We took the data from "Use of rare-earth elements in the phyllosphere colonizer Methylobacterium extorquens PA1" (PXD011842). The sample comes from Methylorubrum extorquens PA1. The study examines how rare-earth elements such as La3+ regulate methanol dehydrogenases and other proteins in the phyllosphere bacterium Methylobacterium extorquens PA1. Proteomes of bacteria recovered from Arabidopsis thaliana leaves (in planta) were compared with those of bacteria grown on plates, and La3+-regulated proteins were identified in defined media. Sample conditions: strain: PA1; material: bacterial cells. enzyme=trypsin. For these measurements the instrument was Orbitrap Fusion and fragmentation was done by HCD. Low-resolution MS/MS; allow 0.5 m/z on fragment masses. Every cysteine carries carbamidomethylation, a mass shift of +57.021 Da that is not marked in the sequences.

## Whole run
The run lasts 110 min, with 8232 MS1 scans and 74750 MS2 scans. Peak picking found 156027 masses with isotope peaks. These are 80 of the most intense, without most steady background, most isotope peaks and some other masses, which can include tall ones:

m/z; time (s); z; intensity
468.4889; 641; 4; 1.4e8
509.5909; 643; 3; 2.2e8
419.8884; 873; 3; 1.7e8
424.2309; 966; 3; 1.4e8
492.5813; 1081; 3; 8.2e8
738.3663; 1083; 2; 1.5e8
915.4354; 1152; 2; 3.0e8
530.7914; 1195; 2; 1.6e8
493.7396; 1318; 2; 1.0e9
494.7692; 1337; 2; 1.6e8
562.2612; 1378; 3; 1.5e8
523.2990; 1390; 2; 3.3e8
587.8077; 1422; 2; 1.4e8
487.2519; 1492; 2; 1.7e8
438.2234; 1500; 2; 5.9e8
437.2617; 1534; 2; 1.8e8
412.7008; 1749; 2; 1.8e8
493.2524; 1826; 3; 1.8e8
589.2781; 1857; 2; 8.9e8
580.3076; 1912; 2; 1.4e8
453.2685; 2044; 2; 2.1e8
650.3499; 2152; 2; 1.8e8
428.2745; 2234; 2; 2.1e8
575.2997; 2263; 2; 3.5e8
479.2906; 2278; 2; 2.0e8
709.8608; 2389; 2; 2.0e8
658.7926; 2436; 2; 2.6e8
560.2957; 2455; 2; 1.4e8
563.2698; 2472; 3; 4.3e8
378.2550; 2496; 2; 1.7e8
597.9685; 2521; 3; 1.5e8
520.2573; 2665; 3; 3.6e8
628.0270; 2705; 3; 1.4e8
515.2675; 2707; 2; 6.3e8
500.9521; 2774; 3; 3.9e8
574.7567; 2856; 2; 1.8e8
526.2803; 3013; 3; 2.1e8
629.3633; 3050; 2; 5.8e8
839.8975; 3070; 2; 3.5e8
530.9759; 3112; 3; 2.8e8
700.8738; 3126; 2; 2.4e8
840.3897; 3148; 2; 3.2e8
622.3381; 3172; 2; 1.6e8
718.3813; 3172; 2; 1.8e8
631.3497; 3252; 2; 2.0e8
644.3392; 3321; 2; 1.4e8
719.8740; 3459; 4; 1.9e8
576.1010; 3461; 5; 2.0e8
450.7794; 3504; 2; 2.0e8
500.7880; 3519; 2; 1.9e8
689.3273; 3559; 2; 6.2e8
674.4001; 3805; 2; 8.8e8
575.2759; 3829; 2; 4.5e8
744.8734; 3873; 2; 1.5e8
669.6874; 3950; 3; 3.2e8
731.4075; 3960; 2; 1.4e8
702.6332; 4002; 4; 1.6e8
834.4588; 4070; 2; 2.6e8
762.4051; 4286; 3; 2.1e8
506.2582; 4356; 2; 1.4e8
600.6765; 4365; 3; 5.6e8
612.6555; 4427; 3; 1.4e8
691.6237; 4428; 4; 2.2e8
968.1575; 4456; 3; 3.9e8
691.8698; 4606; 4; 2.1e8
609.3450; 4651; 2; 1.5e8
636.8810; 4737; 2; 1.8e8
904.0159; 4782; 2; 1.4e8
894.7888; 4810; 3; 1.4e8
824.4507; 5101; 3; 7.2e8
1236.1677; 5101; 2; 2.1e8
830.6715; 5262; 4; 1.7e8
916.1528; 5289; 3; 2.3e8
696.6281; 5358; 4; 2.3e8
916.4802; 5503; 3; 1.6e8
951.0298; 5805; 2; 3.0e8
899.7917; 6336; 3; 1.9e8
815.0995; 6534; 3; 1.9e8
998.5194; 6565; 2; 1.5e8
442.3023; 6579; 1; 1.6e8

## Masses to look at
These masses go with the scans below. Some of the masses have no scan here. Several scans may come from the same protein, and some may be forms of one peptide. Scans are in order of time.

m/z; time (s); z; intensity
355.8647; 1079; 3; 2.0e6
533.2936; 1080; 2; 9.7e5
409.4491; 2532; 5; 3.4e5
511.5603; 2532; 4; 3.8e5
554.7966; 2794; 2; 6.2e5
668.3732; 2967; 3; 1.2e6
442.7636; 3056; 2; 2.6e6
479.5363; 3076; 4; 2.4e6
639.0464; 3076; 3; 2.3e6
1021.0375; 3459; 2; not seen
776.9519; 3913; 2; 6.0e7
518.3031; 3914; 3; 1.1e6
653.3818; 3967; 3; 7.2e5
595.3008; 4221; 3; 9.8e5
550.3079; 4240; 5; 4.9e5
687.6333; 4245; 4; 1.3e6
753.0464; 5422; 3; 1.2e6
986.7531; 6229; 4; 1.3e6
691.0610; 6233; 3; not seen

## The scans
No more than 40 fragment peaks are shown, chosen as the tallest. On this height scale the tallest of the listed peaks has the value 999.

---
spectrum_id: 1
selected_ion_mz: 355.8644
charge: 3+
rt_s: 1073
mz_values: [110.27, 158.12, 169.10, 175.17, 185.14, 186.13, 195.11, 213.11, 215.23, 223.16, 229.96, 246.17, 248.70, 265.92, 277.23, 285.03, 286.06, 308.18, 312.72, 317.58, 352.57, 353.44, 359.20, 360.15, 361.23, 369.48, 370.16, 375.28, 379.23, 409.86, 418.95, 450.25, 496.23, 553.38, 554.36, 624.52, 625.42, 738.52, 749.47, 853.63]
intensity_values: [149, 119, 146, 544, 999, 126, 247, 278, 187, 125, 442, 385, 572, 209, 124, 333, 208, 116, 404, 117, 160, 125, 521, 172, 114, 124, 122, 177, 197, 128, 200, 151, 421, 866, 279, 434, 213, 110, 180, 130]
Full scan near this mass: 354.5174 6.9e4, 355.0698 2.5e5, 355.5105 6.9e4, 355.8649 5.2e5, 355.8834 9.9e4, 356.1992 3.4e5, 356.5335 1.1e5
Best hit: LVDNAGHLAR
Conf.: confident, 99%
Not ruled out: none
Ion assignments: H immonium at 110.27; y1-NH3 at 158.12; y1 at 175.17; a2 at 185.14; b2-H2O at 195.11; b2 at 213.11; y2 at 246.17; y5 2+ at 277.23; y6 2+ at 312.72; y3 at 359.20; y3 M+1 at 360.15; y7 2+ at 370.16; y4 at 496.23; y5 at 553.38; y5 M+1 at 554.36; y6 at 624.52; y6 M+1 at 625.42; y7 at 738.52; y8 at 853.63

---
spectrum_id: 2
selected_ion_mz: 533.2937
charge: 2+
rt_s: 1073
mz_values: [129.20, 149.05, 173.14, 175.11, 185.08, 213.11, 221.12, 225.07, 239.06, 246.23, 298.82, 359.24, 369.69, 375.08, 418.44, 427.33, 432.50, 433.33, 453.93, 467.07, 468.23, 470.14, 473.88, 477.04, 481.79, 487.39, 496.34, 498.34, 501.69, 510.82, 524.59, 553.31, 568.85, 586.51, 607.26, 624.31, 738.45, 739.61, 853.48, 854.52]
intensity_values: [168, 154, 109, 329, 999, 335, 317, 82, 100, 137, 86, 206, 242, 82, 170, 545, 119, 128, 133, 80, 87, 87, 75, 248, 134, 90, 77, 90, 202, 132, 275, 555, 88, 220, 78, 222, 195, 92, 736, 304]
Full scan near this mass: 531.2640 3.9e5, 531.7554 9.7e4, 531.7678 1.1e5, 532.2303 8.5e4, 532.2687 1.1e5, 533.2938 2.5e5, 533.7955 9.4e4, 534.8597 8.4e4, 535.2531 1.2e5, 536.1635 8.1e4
Same neutral mass as scan 1, at another charge and at about the same time. Shared peaks include scan 1's y2, y3, y4, y5, y6, y7, y7 2+ and y8.
Best hit: LVDNAGHLAR
Conf.: confident, 99%
Not ruled out: none
Ion assignments: y1 at 175.11; a2 at 185.08; b2 at 213.11; y2 at 246.23; y3 at 359.24; y7 2+ at 369.69; y8 2+ at 427.33; y9 2+ at 477.04; y4 at 496.34; y5 at 553.31; y6-NH3 at 607.26; y6 at 624.31; y7 at 738.45; y7 M+1 at 739.61; y8 at 853.48; y8 M+1 at 854.52

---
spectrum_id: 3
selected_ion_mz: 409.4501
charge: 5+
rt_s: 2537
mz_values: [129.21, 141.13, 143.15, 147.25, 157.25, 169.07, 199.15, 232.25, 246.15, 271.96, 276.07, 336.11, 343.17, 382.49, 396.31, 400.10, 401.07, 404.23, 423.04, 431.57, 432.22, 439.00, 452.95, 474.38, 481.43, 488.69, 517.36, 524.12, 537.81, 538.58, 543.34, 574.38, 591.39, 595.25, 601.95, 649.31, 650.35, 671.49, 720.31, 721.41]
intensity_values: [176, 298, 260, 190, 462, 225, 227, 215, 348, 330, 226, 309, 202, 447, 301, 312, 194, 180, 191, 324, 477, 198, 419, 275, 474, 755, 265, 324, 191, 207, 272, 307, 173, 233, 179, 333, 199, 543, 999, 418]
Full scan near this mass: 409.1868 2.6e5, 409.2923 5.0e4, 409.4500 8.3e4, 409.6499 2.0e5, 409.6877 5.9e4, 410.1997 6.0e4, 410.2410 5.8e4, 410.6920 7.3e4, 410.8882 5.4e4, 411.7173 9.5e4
Best hit: GGALVTRPLSHAVLPGITRK
Conf.: probable, 90%
Not ruled out: none
Ion assignments: y1-H2O at 129.21; y1 at 147.25; y3 at 404.23; y12 3+ at 431.57; y4 at 517.36; y5 at 574.38; y6 at 671.49

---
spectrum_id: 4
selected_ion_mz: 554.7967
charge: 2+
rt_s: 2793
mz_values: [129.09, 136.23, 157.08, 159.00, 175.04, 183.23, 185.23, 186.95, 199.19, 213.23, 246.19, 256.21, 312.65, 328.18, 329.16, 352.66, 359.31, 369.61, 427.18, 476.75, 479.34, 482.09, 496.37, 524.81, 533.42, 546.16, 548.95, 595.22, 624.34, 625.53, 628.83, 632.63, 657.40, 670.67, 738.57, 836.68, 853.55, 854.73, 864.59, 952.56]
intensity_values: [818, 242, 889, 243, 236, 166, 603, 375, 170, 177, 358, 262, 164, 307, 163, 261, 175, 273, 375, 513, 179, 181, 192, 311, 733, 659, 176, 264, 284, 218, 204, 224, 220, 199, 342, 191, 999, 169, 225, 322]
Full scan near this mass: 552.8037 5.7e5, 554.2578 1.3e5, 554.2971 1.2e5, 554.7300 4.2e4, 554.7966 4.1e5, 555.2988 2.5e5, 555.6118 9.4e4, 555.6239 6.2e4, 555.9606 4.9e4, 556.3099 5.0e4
Relative to scan 2, the neutral mass is about 43.01 Da heavier. Recurring here: that scan's y2, y3, y4, y6, y7, y8, y8 2+ and y9 2+. Moved by the same mass: scan 2's b2 to 256.21.
Best hit: [+43.0058]-LVDNAGHLAR
Conf.: probable, 85%
Not ruled out: none
Ion assignments: a1 at 129.09; b1 at 157.08; y1 at 175.04; y2 at 246.19; b2 at 256.21; y6 2+ at 312.65; y3 at 359.31; y8 2+ at 427.18; y9 2+ at 476.75; y4-NH3 at 479.34; y4 at 496.37; precursor-H2O 2+ at 546.16; b6-H2O at 595.22; y6 at 624.34; y7 at 738.57; y8 at 853.55; y8 M+1 at 854.73; y9 at 952.56

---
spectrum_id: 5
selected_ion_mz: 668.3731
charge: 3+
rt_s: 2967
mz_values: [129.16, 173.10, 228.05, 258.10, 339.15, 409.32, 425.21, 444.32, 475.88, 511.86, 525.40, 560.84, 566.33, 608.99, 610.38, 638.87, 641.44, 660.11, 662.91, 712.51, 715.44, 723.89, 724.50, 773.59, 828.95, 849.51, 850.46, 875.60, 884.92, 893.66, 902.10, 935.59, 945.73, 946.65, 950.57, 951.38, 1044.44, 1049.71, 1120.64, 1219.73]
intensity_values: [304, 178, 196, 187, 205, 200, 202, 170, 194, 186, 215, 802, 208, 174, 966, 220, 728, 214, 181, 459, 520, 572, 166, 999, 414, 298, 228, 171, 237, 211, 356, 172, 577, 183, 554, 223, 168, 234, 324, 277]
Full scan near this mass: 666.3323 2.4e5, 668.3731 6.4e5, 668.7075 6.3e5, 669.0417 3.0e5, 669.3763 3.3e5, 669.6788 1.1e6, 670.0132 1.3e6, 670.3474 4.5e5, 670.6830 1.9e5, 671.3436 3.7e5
Best hit: LSEQVQVVAVTHAPQVAAR
Conf.: confident, 99%
Not ruled out: none
Ion assignments: a2 at 173.10; y8 2+ at 425.21; y9 2+ at 475.88; y10 2+ at 525.40; y11 2+ at 560.84; y12 2+ at 610.38; y6 at 641.44; y13 2+ at 660.11; y7 at 712.51; y14 2+ at 723.89; y15 2+ at 773.59; y8 at 849.51; y17 2+ at 902.10; y18 2+ at 945.73; y9 at 950.57; y9 M+1 at 951.38; y10 at 1049.71; y11 at 1120.64; y12 at 1219.73

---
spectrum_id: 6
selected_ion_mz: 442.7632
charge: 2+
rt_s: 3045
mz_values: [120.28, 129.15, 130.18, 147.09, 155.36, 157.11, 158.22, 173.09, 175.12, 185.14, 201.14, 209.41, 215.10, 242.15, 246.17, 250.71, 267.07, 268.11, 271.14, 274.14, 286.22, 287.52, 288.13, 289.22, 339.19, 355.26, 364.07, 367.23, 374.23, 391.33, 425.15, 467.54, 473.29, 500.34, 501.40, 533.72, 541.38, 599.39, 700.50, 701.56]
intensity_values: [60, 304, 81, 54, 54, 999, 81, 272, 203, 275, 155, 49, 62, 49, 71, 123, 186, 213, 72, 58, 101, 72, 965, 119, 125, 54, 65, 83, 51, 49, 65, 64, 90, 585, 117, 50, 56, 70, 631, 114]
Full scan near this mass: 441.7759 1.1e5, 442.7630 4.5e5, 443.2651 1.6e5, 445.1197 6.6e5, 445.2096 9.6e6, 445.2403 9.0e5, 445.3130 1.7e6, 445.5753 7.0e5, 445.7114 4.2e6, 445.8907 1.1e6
Best hit: AITVPDLR
Conf.: confident, 99%
Not ruled out: none
Ion assignments: a2 or y1-H2O at 157.11; y1 at 175.12; b2 at 185.14; y4 2+ at 250.71; b3-H2O at 268.11; y2-NH3 at 271.14; b3 at 286.22; y2 at 288.13; b4-H2O at 367.23; y4 at 500.34; y4 M+1 at 501.40; y5 at 599.39; y6 at 700.50; y6 M+1 at 701.56

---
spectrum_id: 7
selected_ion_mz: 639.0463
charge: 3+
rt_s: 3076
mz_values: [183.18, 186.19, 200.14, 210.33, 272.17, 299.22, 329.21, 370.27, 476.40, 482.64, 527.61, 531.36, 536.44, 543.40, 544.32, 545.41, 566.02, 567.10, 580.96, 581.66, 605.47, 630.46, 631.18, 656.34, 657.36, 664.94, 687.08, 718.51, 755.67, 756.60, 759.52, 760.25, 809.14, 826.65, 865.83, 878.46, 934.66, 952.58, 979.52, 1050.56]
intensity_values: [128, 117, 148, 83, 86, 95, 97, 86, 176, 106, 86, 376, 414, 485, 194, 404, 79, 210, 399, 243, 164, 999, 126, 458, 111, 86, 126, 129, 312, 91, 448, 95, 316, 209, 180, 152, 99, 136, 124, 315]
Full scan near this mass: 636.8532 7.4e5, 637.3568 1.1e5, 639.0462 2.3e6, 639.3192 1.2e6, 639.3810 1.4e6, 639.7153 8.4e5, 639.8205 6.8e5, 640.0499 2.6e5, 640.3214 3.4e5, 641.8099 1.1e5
Best hit: GGALVTRPLSHAVLPGITR
Conf.: confident, 99%
Not ruled out: none
Ion assignments: b3 at 186.19; y5 2+ at 272.17; b4 at 299.22; a5 at 370.27; y9 2+ at 482.64; b11-H2O 2+ at 536.44; y5 at 543.40; y5 M+1 at 544.32; b11 2+ at 545.41; b12 2+ at 580.96; b13 2+ at 630.46; y12 2+ at 631.18; y6 at 656.34; y6 M+1 at 657.36; b14 2+ at 687.08; y7 at 755.67; y7 M+1 at 756.60; y14 2+ at 759.52; y15 2+ at 809.14; y8 at 826.65; y16 2+ at 865.83; b10-H2O at 934.66; b10 at 952.58; y10 at 1050.56

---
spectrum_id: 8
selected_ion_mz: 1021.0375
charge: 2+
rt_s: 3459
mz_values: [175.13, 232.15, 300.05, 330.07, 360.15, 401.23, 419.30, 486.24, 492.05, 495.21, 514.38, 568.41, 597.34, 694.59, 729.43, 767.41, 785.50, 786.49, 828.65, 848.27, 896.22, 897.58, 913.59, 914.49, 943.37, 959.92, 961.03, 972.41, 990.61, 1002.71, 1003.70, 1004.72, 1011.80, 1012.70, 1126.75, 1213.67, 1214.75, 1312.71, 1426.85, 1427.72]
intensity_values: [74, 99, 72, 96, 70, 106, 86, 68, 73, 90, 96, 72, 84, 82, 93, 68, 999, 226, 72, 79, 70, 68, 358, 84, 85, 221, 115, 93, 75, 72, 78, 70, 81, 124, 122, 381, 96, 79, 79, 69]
Best hit: LTDALTNVSNVQPGGTIQGR
Conf.: confident, 99%
Not ruled out: none
Ion assignments: y1 at 175.13; y2 at 232.15; b3 at 330.07; y3 at 360.15; b4 at 401.23; a5 at 486.24; b5 at 514.38; b6-H2O at 597.34; b7 at 729.43; y8-H2O at 767.41; y8 at 785.50; y8 M+1 at 786.49; b8 at 828.65; b9-H2O at 897.58; y9 at 913.59; y9 M+1 at 914.49; y11 at 1126.75; y12 at 1213.67; y12 M+1 at 1214.75; y13 at 1312.71; y14 at 1426.85; y14 M+1 at 1427.72

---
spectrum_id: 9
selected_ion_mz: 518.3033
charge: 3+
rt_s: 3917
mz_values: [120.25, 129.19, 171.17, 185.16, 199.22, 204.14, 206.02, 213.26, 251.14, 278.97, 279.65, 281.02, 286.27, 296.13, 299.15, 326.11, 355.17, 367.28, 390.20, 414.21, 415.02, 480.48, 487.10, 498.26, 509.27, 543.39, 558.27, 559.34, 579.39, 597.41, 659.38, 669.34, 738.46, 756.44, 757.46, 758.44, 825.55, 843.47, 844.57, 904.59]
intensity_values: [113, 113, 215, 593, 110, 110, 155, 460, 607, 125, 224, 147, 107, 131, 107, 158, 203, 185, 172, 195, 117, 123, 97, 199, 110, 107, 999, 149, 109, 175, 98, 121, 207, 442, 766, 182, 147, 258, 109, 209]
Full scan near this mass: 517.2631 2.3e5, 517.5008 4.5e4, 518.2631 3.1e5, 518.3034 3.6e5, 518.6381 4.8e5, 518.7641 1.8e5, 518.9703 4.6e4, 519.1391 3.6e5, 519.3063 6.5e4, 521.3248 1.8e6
Best hit: LVLVTAISPTPAGEGK
Conf.: confident, 99%
Not ruled out: none
Ion assignments: y1-H2O at 129.19; a2 at 185.16; y2 at 204.14; b2 at 213.26; y6 2+ at 279.65; b3 at 326.11; y4 at 390.20; b10 2+ at 498.26; y6 at 558.27; y6 M+1 at 559.34; b6-H2O at 579.39; b6 at 597.41; y7 at 659.38; y8 at 756.44; y9 at 843.47; y9 M+1 at 844.57

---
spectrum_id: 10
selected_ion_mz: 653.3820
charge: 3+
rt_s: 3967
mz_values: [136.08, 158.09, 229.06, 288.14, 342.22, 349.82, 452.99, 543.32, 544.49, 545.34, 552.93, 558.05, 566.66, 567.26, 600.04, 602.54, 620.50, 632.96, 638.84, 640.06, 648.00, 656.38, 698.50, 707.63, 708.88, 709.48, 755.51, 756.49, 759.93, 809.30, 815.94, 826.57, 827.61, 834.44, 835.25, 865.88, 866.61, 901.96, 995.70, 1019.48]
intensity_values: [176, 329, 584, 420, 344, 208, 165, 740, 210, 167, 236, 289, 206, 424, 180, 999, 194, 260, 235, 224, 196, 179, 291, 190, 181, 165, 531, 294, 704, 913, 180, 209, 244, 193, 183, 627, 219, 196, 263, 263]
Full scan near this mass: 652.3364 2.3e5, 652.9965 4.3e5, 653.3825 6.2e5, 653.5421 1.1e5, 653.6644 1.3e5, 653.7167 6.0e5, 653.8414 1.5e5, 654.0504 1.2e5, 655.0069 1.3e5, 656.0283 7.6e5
Against scan 7, this peptide measures about 43.01 Da heavier. Shared peaks include that scan's y5, y6, y7, y8, y14 2+, y15 2+ and y16 2+. Moved by the same mass, divided by the ion's charge: scan 7's b3 to 229.06, b4 to 342.22, b10 to 995.70, b11 2+ to 567.26, b12 2+ to 602.54.
Best hit: [+43.0058]-GGALVTRPLSHAVLPGITR
Conf.: likely, 80%
Not ruled out: none
Ion assignments: b2 at 158.09; b3 at 229.06; b4 at 342.22; b7 2+ at 349.82; y5 at 543.32; y5 M+1 at 544.49; b11-H2O 2+ at 558.05; b11 2+ at 567.26; b12 2+ at 602.54; y6 at 656.38; b7 at 698.50; y13 2+ or b14 2+ at 708.88; y7 at 755.51; y7 M+1 at 756.49; y14 2+ at 759.93; y15 2+ at 809.30; y8 at 826.57; y16 2+ at 865.88; b10 at 995.70

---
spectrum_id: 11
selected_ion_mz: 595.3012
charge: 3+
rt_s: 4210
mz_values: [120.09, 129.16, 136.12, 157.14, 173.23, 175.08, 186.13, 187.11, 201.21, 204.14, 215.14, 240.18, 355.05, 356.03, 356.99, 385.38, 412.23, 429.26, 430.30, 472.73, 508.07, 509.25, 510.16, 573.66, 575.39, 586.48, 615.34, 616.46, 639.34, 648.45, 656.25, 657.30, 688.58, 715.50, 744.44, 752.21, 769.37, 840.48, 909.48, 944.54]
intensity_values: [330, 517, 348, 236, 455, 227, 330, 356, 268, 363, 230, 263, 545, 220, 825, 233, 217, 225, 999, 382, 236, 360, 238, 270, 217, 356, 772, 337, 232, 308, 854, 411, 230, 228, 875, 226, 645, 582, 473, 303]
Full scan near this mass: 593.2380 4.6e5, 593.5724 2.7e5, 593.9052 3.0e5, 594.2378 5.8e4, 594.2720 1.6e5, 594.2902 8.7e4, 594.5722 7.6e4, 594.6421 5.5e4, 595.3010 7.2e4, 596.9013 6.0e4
Best hit: unassigned

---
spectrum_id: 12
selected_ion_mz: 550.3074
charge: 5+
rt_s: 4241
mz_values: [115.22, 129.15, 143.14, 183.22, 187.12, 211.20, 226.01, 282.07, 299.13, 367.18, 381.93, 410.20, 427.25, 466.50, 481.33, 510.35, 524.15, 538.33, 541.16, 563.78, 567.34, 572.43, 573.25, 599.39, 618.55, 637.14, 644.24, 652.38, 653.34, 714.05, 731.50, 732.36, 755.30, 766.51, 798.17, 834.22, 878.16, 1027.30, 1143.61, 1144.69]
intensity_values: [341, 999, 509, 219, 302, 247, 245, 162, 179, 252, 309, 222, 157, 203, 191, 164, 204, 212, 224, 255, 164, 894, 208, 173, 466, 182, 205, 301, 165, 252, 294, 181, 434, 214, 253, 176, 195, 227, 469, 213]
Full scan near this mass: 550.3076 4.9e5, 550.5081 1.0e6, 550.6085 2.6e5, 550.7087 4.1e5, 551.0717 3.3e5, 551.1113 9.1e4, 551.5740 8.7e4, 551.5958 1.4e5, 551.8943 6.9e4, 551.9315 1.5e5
Best hit: AATLKPIAQVAEKLGIPDEALHNYGK
Conf.: confident, 99%
Not ruled out: none
Ion assignments: a2 at 115.22; y1-H2O at 129.15; b2 at 143.14; y2-NH3 at 187.12; y3 at 367.18; y8 2+ at 466.50; y4 at 481.33; y10 2+ at 572.43; y5 at 618.55; b13-H2O 2+ at 652.38; y13 2+ at 714.05; y6 at 731.50; y6 M+1 at 732.36; y21 3+ at 755.30; b8 at 766.51; y22 3+ at 798.17; y16 2+ at 878.16; y19 2+ at 1027.30; y10 at 1143.61; y10 M+1 at 1144.69

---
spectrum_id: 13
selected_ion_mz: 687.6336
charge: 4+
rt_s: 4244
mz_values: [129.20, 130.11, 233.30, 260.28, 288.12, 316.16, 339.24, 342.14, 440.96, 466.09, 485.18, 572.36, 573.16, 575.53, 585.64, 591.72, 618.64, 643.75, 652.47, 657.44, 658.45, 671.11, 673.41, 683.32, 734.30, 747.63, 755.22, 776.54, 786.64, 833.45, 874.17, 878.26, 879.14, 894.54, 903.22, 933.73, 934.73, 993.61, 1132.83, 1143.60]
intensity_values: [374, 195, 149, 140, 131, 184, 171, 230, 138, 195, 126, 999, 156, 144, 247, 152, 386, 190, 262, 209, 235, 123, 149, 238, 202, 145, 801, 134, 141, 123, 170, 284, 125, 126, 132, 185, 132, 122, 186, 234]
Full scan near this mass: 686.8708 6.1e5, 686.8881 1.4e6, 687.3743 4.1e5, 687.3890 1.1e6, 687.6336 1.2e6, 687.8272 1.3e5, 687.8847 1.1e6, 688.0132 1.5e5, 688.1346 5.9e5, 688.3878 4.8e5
The same neutral mass as scan 12, in a different charge state and at about the same time. The peaks in common include that scan's y10, y10 2+, y16 2+ and y21 3+.
Best hit: AATLKPIAQVAEKLGIPDEALHNYGK
Conf.: probable, 90%
Not ruled out: none
Ion assignments: y1-H2O at 129.20; b4-H2O at 339.24; b5 at 485.18; y10 2+ at 572.36; y17 3+ or y5 at 618.64; b13-H2O 2+ at 652.47; y12 2+ at 657.44; b20 3+ at 673.41; precursor-H2O 4+ at 683.32; y21 3+ at 755.22; y15-H2O 2+ at 833.45; y16 2+ at 878.26; b9 at 894.54; b10 at 993.61; y10 at 1143.60

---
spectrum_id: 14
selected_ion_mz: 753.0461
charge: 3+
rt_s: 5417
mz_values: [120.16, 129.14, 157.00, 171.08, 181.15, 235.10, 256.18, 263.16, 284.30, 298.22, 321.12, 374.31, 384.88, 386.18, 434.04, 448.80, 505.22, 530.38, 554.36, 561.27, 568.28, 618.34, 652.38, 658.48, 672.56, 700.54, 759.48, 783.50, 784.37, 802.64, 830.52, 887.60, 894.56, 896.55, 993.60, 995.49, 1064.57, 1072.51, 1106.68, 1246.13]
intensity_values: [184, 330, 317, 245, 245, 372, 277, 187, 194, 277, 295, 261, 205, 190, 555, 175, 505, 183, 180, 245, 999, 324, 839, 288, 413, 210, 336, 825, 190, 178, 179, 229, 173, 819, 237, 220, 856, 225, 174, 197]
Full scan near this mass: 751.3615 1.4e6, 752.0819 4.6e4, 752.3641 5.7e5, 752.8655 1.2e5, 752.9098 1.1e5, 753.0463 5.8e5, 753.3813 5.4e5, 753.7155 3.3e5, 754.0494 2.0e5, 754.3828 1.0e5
Best hit: DFSFPKGDVAPTVLMFTQEK
Conf.: probable, 90%
Not ruled out: none
Ion assignments: F immonium at 120.16; y1-H2O at 129.14; a2 at 235.10; b2 at 263.16; y3-H2O at 386.18; y7 2+ at 448.80; y4 at 505.22; y5 at 652.38; b13-H2O 2+ at 672.56; y6 at 783.50; y6 M+1 at 784.37; b8 at 894.56; y7 at 896.55; b9 at 993.60; y8 at 995.49; b10 at 1064.57

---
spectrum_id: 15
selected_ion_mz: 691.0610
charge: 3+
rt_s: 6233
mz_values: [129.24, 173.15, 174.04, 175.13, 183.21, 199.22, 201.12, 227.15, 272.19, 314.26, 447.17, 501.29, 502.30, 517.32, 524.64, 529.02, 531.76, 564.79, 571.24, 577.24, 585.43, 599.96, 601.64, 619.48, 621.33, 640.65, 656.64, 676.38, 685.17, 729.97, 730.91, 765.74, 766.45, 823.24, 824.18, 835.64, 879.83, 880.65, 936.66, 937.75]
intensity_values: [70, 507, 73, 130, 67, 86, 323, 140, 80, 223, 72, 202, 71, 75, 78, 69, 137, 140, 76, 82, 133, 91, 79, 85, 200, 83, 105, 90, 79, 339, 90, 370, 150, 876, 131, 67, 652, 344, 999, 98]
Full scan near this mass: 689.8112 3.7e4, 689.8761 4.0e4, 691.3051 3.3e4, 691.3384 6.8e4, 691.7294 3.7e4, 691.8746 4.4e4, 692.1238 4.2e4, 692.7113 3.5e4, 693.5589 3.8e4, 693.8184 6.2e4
Best hit: SILLDAFALALGGRGDGGLVR
Conf.: confident, 99%
Not ruled out: none
Ion assignments: a2 at 173.15; y1 at 175.13; b2-H2O at 183.21; b2 at 201.12; b3 at 314.26; y5 at 501.29; y5 M+1 at 502.30; y11 2+ at 529.02; b11 2+ or y12 2+ at 564.79; a6 at 585.43; y13 2+ at 621.33; y14 2+ at 656.64; precursor-H2O 3+ at 685.17; y15 2+ at 729.97; y16 2+ at 765.74; y17 2+ at 823.24; y18 2+ at 879.83

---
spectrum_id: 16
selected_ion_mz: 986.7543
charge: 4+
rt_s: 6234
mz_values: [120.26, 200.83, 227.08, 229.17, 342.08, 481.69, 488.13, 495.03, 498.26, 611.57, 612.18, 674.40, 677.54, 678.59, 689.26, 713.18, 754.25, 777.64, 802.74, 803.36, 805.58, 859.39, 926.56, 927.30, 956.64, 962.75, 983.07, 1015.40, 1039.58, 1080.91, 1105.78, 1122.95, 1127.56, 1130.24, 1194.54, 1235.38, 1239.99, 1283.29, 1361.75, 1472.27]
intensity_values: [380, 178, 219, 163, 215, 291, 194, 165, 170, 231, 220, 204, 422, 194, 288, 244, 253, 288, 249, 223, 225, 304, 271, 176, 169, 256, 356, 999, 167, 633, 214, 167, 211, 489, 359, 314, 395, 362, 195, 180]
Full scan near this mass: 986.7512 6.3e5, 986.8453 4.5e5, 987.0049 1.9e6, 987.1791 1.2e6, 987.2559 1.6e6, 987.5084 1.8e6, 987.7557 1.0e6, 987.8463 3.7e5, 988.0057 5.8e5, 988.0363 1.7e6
Best hit: ELPEAAEAFYTSASAFVMPVVEIDGKPLGDGRPGPVAR
Conf.: possible, 60%
Not ruled out: none
Ion assignments: F immonium at 120.26; y2-NH3 at 229.17; y20 3+ at 677.54; y14 2+ at 689.26; y23 3+ or y16 2+ at 802.74; y20 2+ at 1015.40; y21 2+ at 1080.91; y22 2+ at 1130.24; y27 2+ at 1361.75

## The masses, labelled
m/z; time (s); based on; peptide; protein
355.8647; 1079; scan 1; LVDNAGHLAR; Probable branched-chain-amino-acid aminotransferase (A0A1S1P1T1)
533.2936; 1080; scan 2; LVDNAGHLAR; Probable branched-chain-amino-acid aminotransferase (A0A1S1P1T1)
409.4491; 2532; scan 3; GGALVTRPLSHAVLPGITRK; Probable branched-chain-amino-acid aminotransferase (A0A1S1P1T1)
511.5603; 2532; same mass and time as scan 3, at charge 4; GGALVTRPLSHAVLPGITRK; Probable branched-chain-amino-acid aminotransferase (A0A1S1P1T1)
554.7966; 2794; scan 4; [+43.0058]-LVDNAGHLAR; Probable branched-chain-amino-acid aminotransferase (A0A1S1P1T1)
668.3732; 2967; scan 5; LSEQVQVVAVTHAPQVAAR; recN
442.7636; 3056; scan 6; AITVPDLR; Probable branched-chain-amino-acid aminotransferase (A0A1S1P1T1)
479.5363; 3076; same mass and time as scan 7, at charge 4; GGALVTRPLSHAVLPGITR; Probable branched-chain-amino-acid aminotransferase (A0A1S1P1T1)
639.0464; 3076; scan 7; GGALVTRPLSHAVLPGITR; Probable branched-chain-amino-acid aminotransferase (A0A1S1P1T1)
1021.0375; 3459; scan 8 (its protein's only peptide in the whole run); LTDALTNVSNVQPGGTIQGR; TonB-dependent receptor (A0A1S1P9W3) (rests on one peptide)
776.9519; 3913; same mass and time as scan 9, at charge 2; LVLVTAISPTPAGEGK; fhs
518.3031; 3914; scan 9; LVLVTAISPTPAGEGK; fhs
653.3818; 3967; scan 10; [+43.0058]-GGALVTRPLSHAVLPGITR (uncertain); Probable branched-chain-amino-acid aminotransferase (A0A1S1P1T1), if the peptide is right
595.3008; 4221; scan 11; unknown; -
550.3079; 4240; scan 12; AATLKPIAQVAEKLGIPDEALHNYGK; fhs
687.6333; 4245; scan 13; AATLKPIAQVAEKLGIPDEALHNYGK; fhs
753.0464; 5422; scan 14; DFSFPKGDVAPTVLMFTQEK; Probable branched-chain-amino-acid aminotransferase (A0A1S1P1T1)
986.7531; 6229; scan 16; ELPEAAEAFYTSASAFVMPVVEIDGKPLGDGRPGPVAR (uncertain); Probable branched-chain-amino-acid aminotransferase (A0A1S1P1T1), if the peptide is right
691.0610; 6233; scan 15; SILLDAFALALGGRGDGGLVR; recN

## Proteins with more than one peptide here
- Scans 1, 2, 3, 4, 6, 7 and 14: 5 peptides of Probable branched-chain-amino-acid aminotransferase (BK022_22125, A0A1S1P1T1, Methylorubrum extorquens). These scans cover residues 43-52, 101-120, 134-141 and 192-211 of its 285 residues. Scans 10 and 16 may belong here too.
- Scans 5 and 15: 2 peptides of DNA repair protein RecN (recN, A0AAX3W9F3, Methylorubrum extorquens). These scans cover residues 36-56 and 479-497 of its 566 residues.
- Scans 9, 12 and 13: 2 peptides of Formate--tetrahydrofolate ligase (fhs, A9VZT0, Methylorubrum extorquens). These scans cover residues 10-35 and 56-71 of its 557 residues.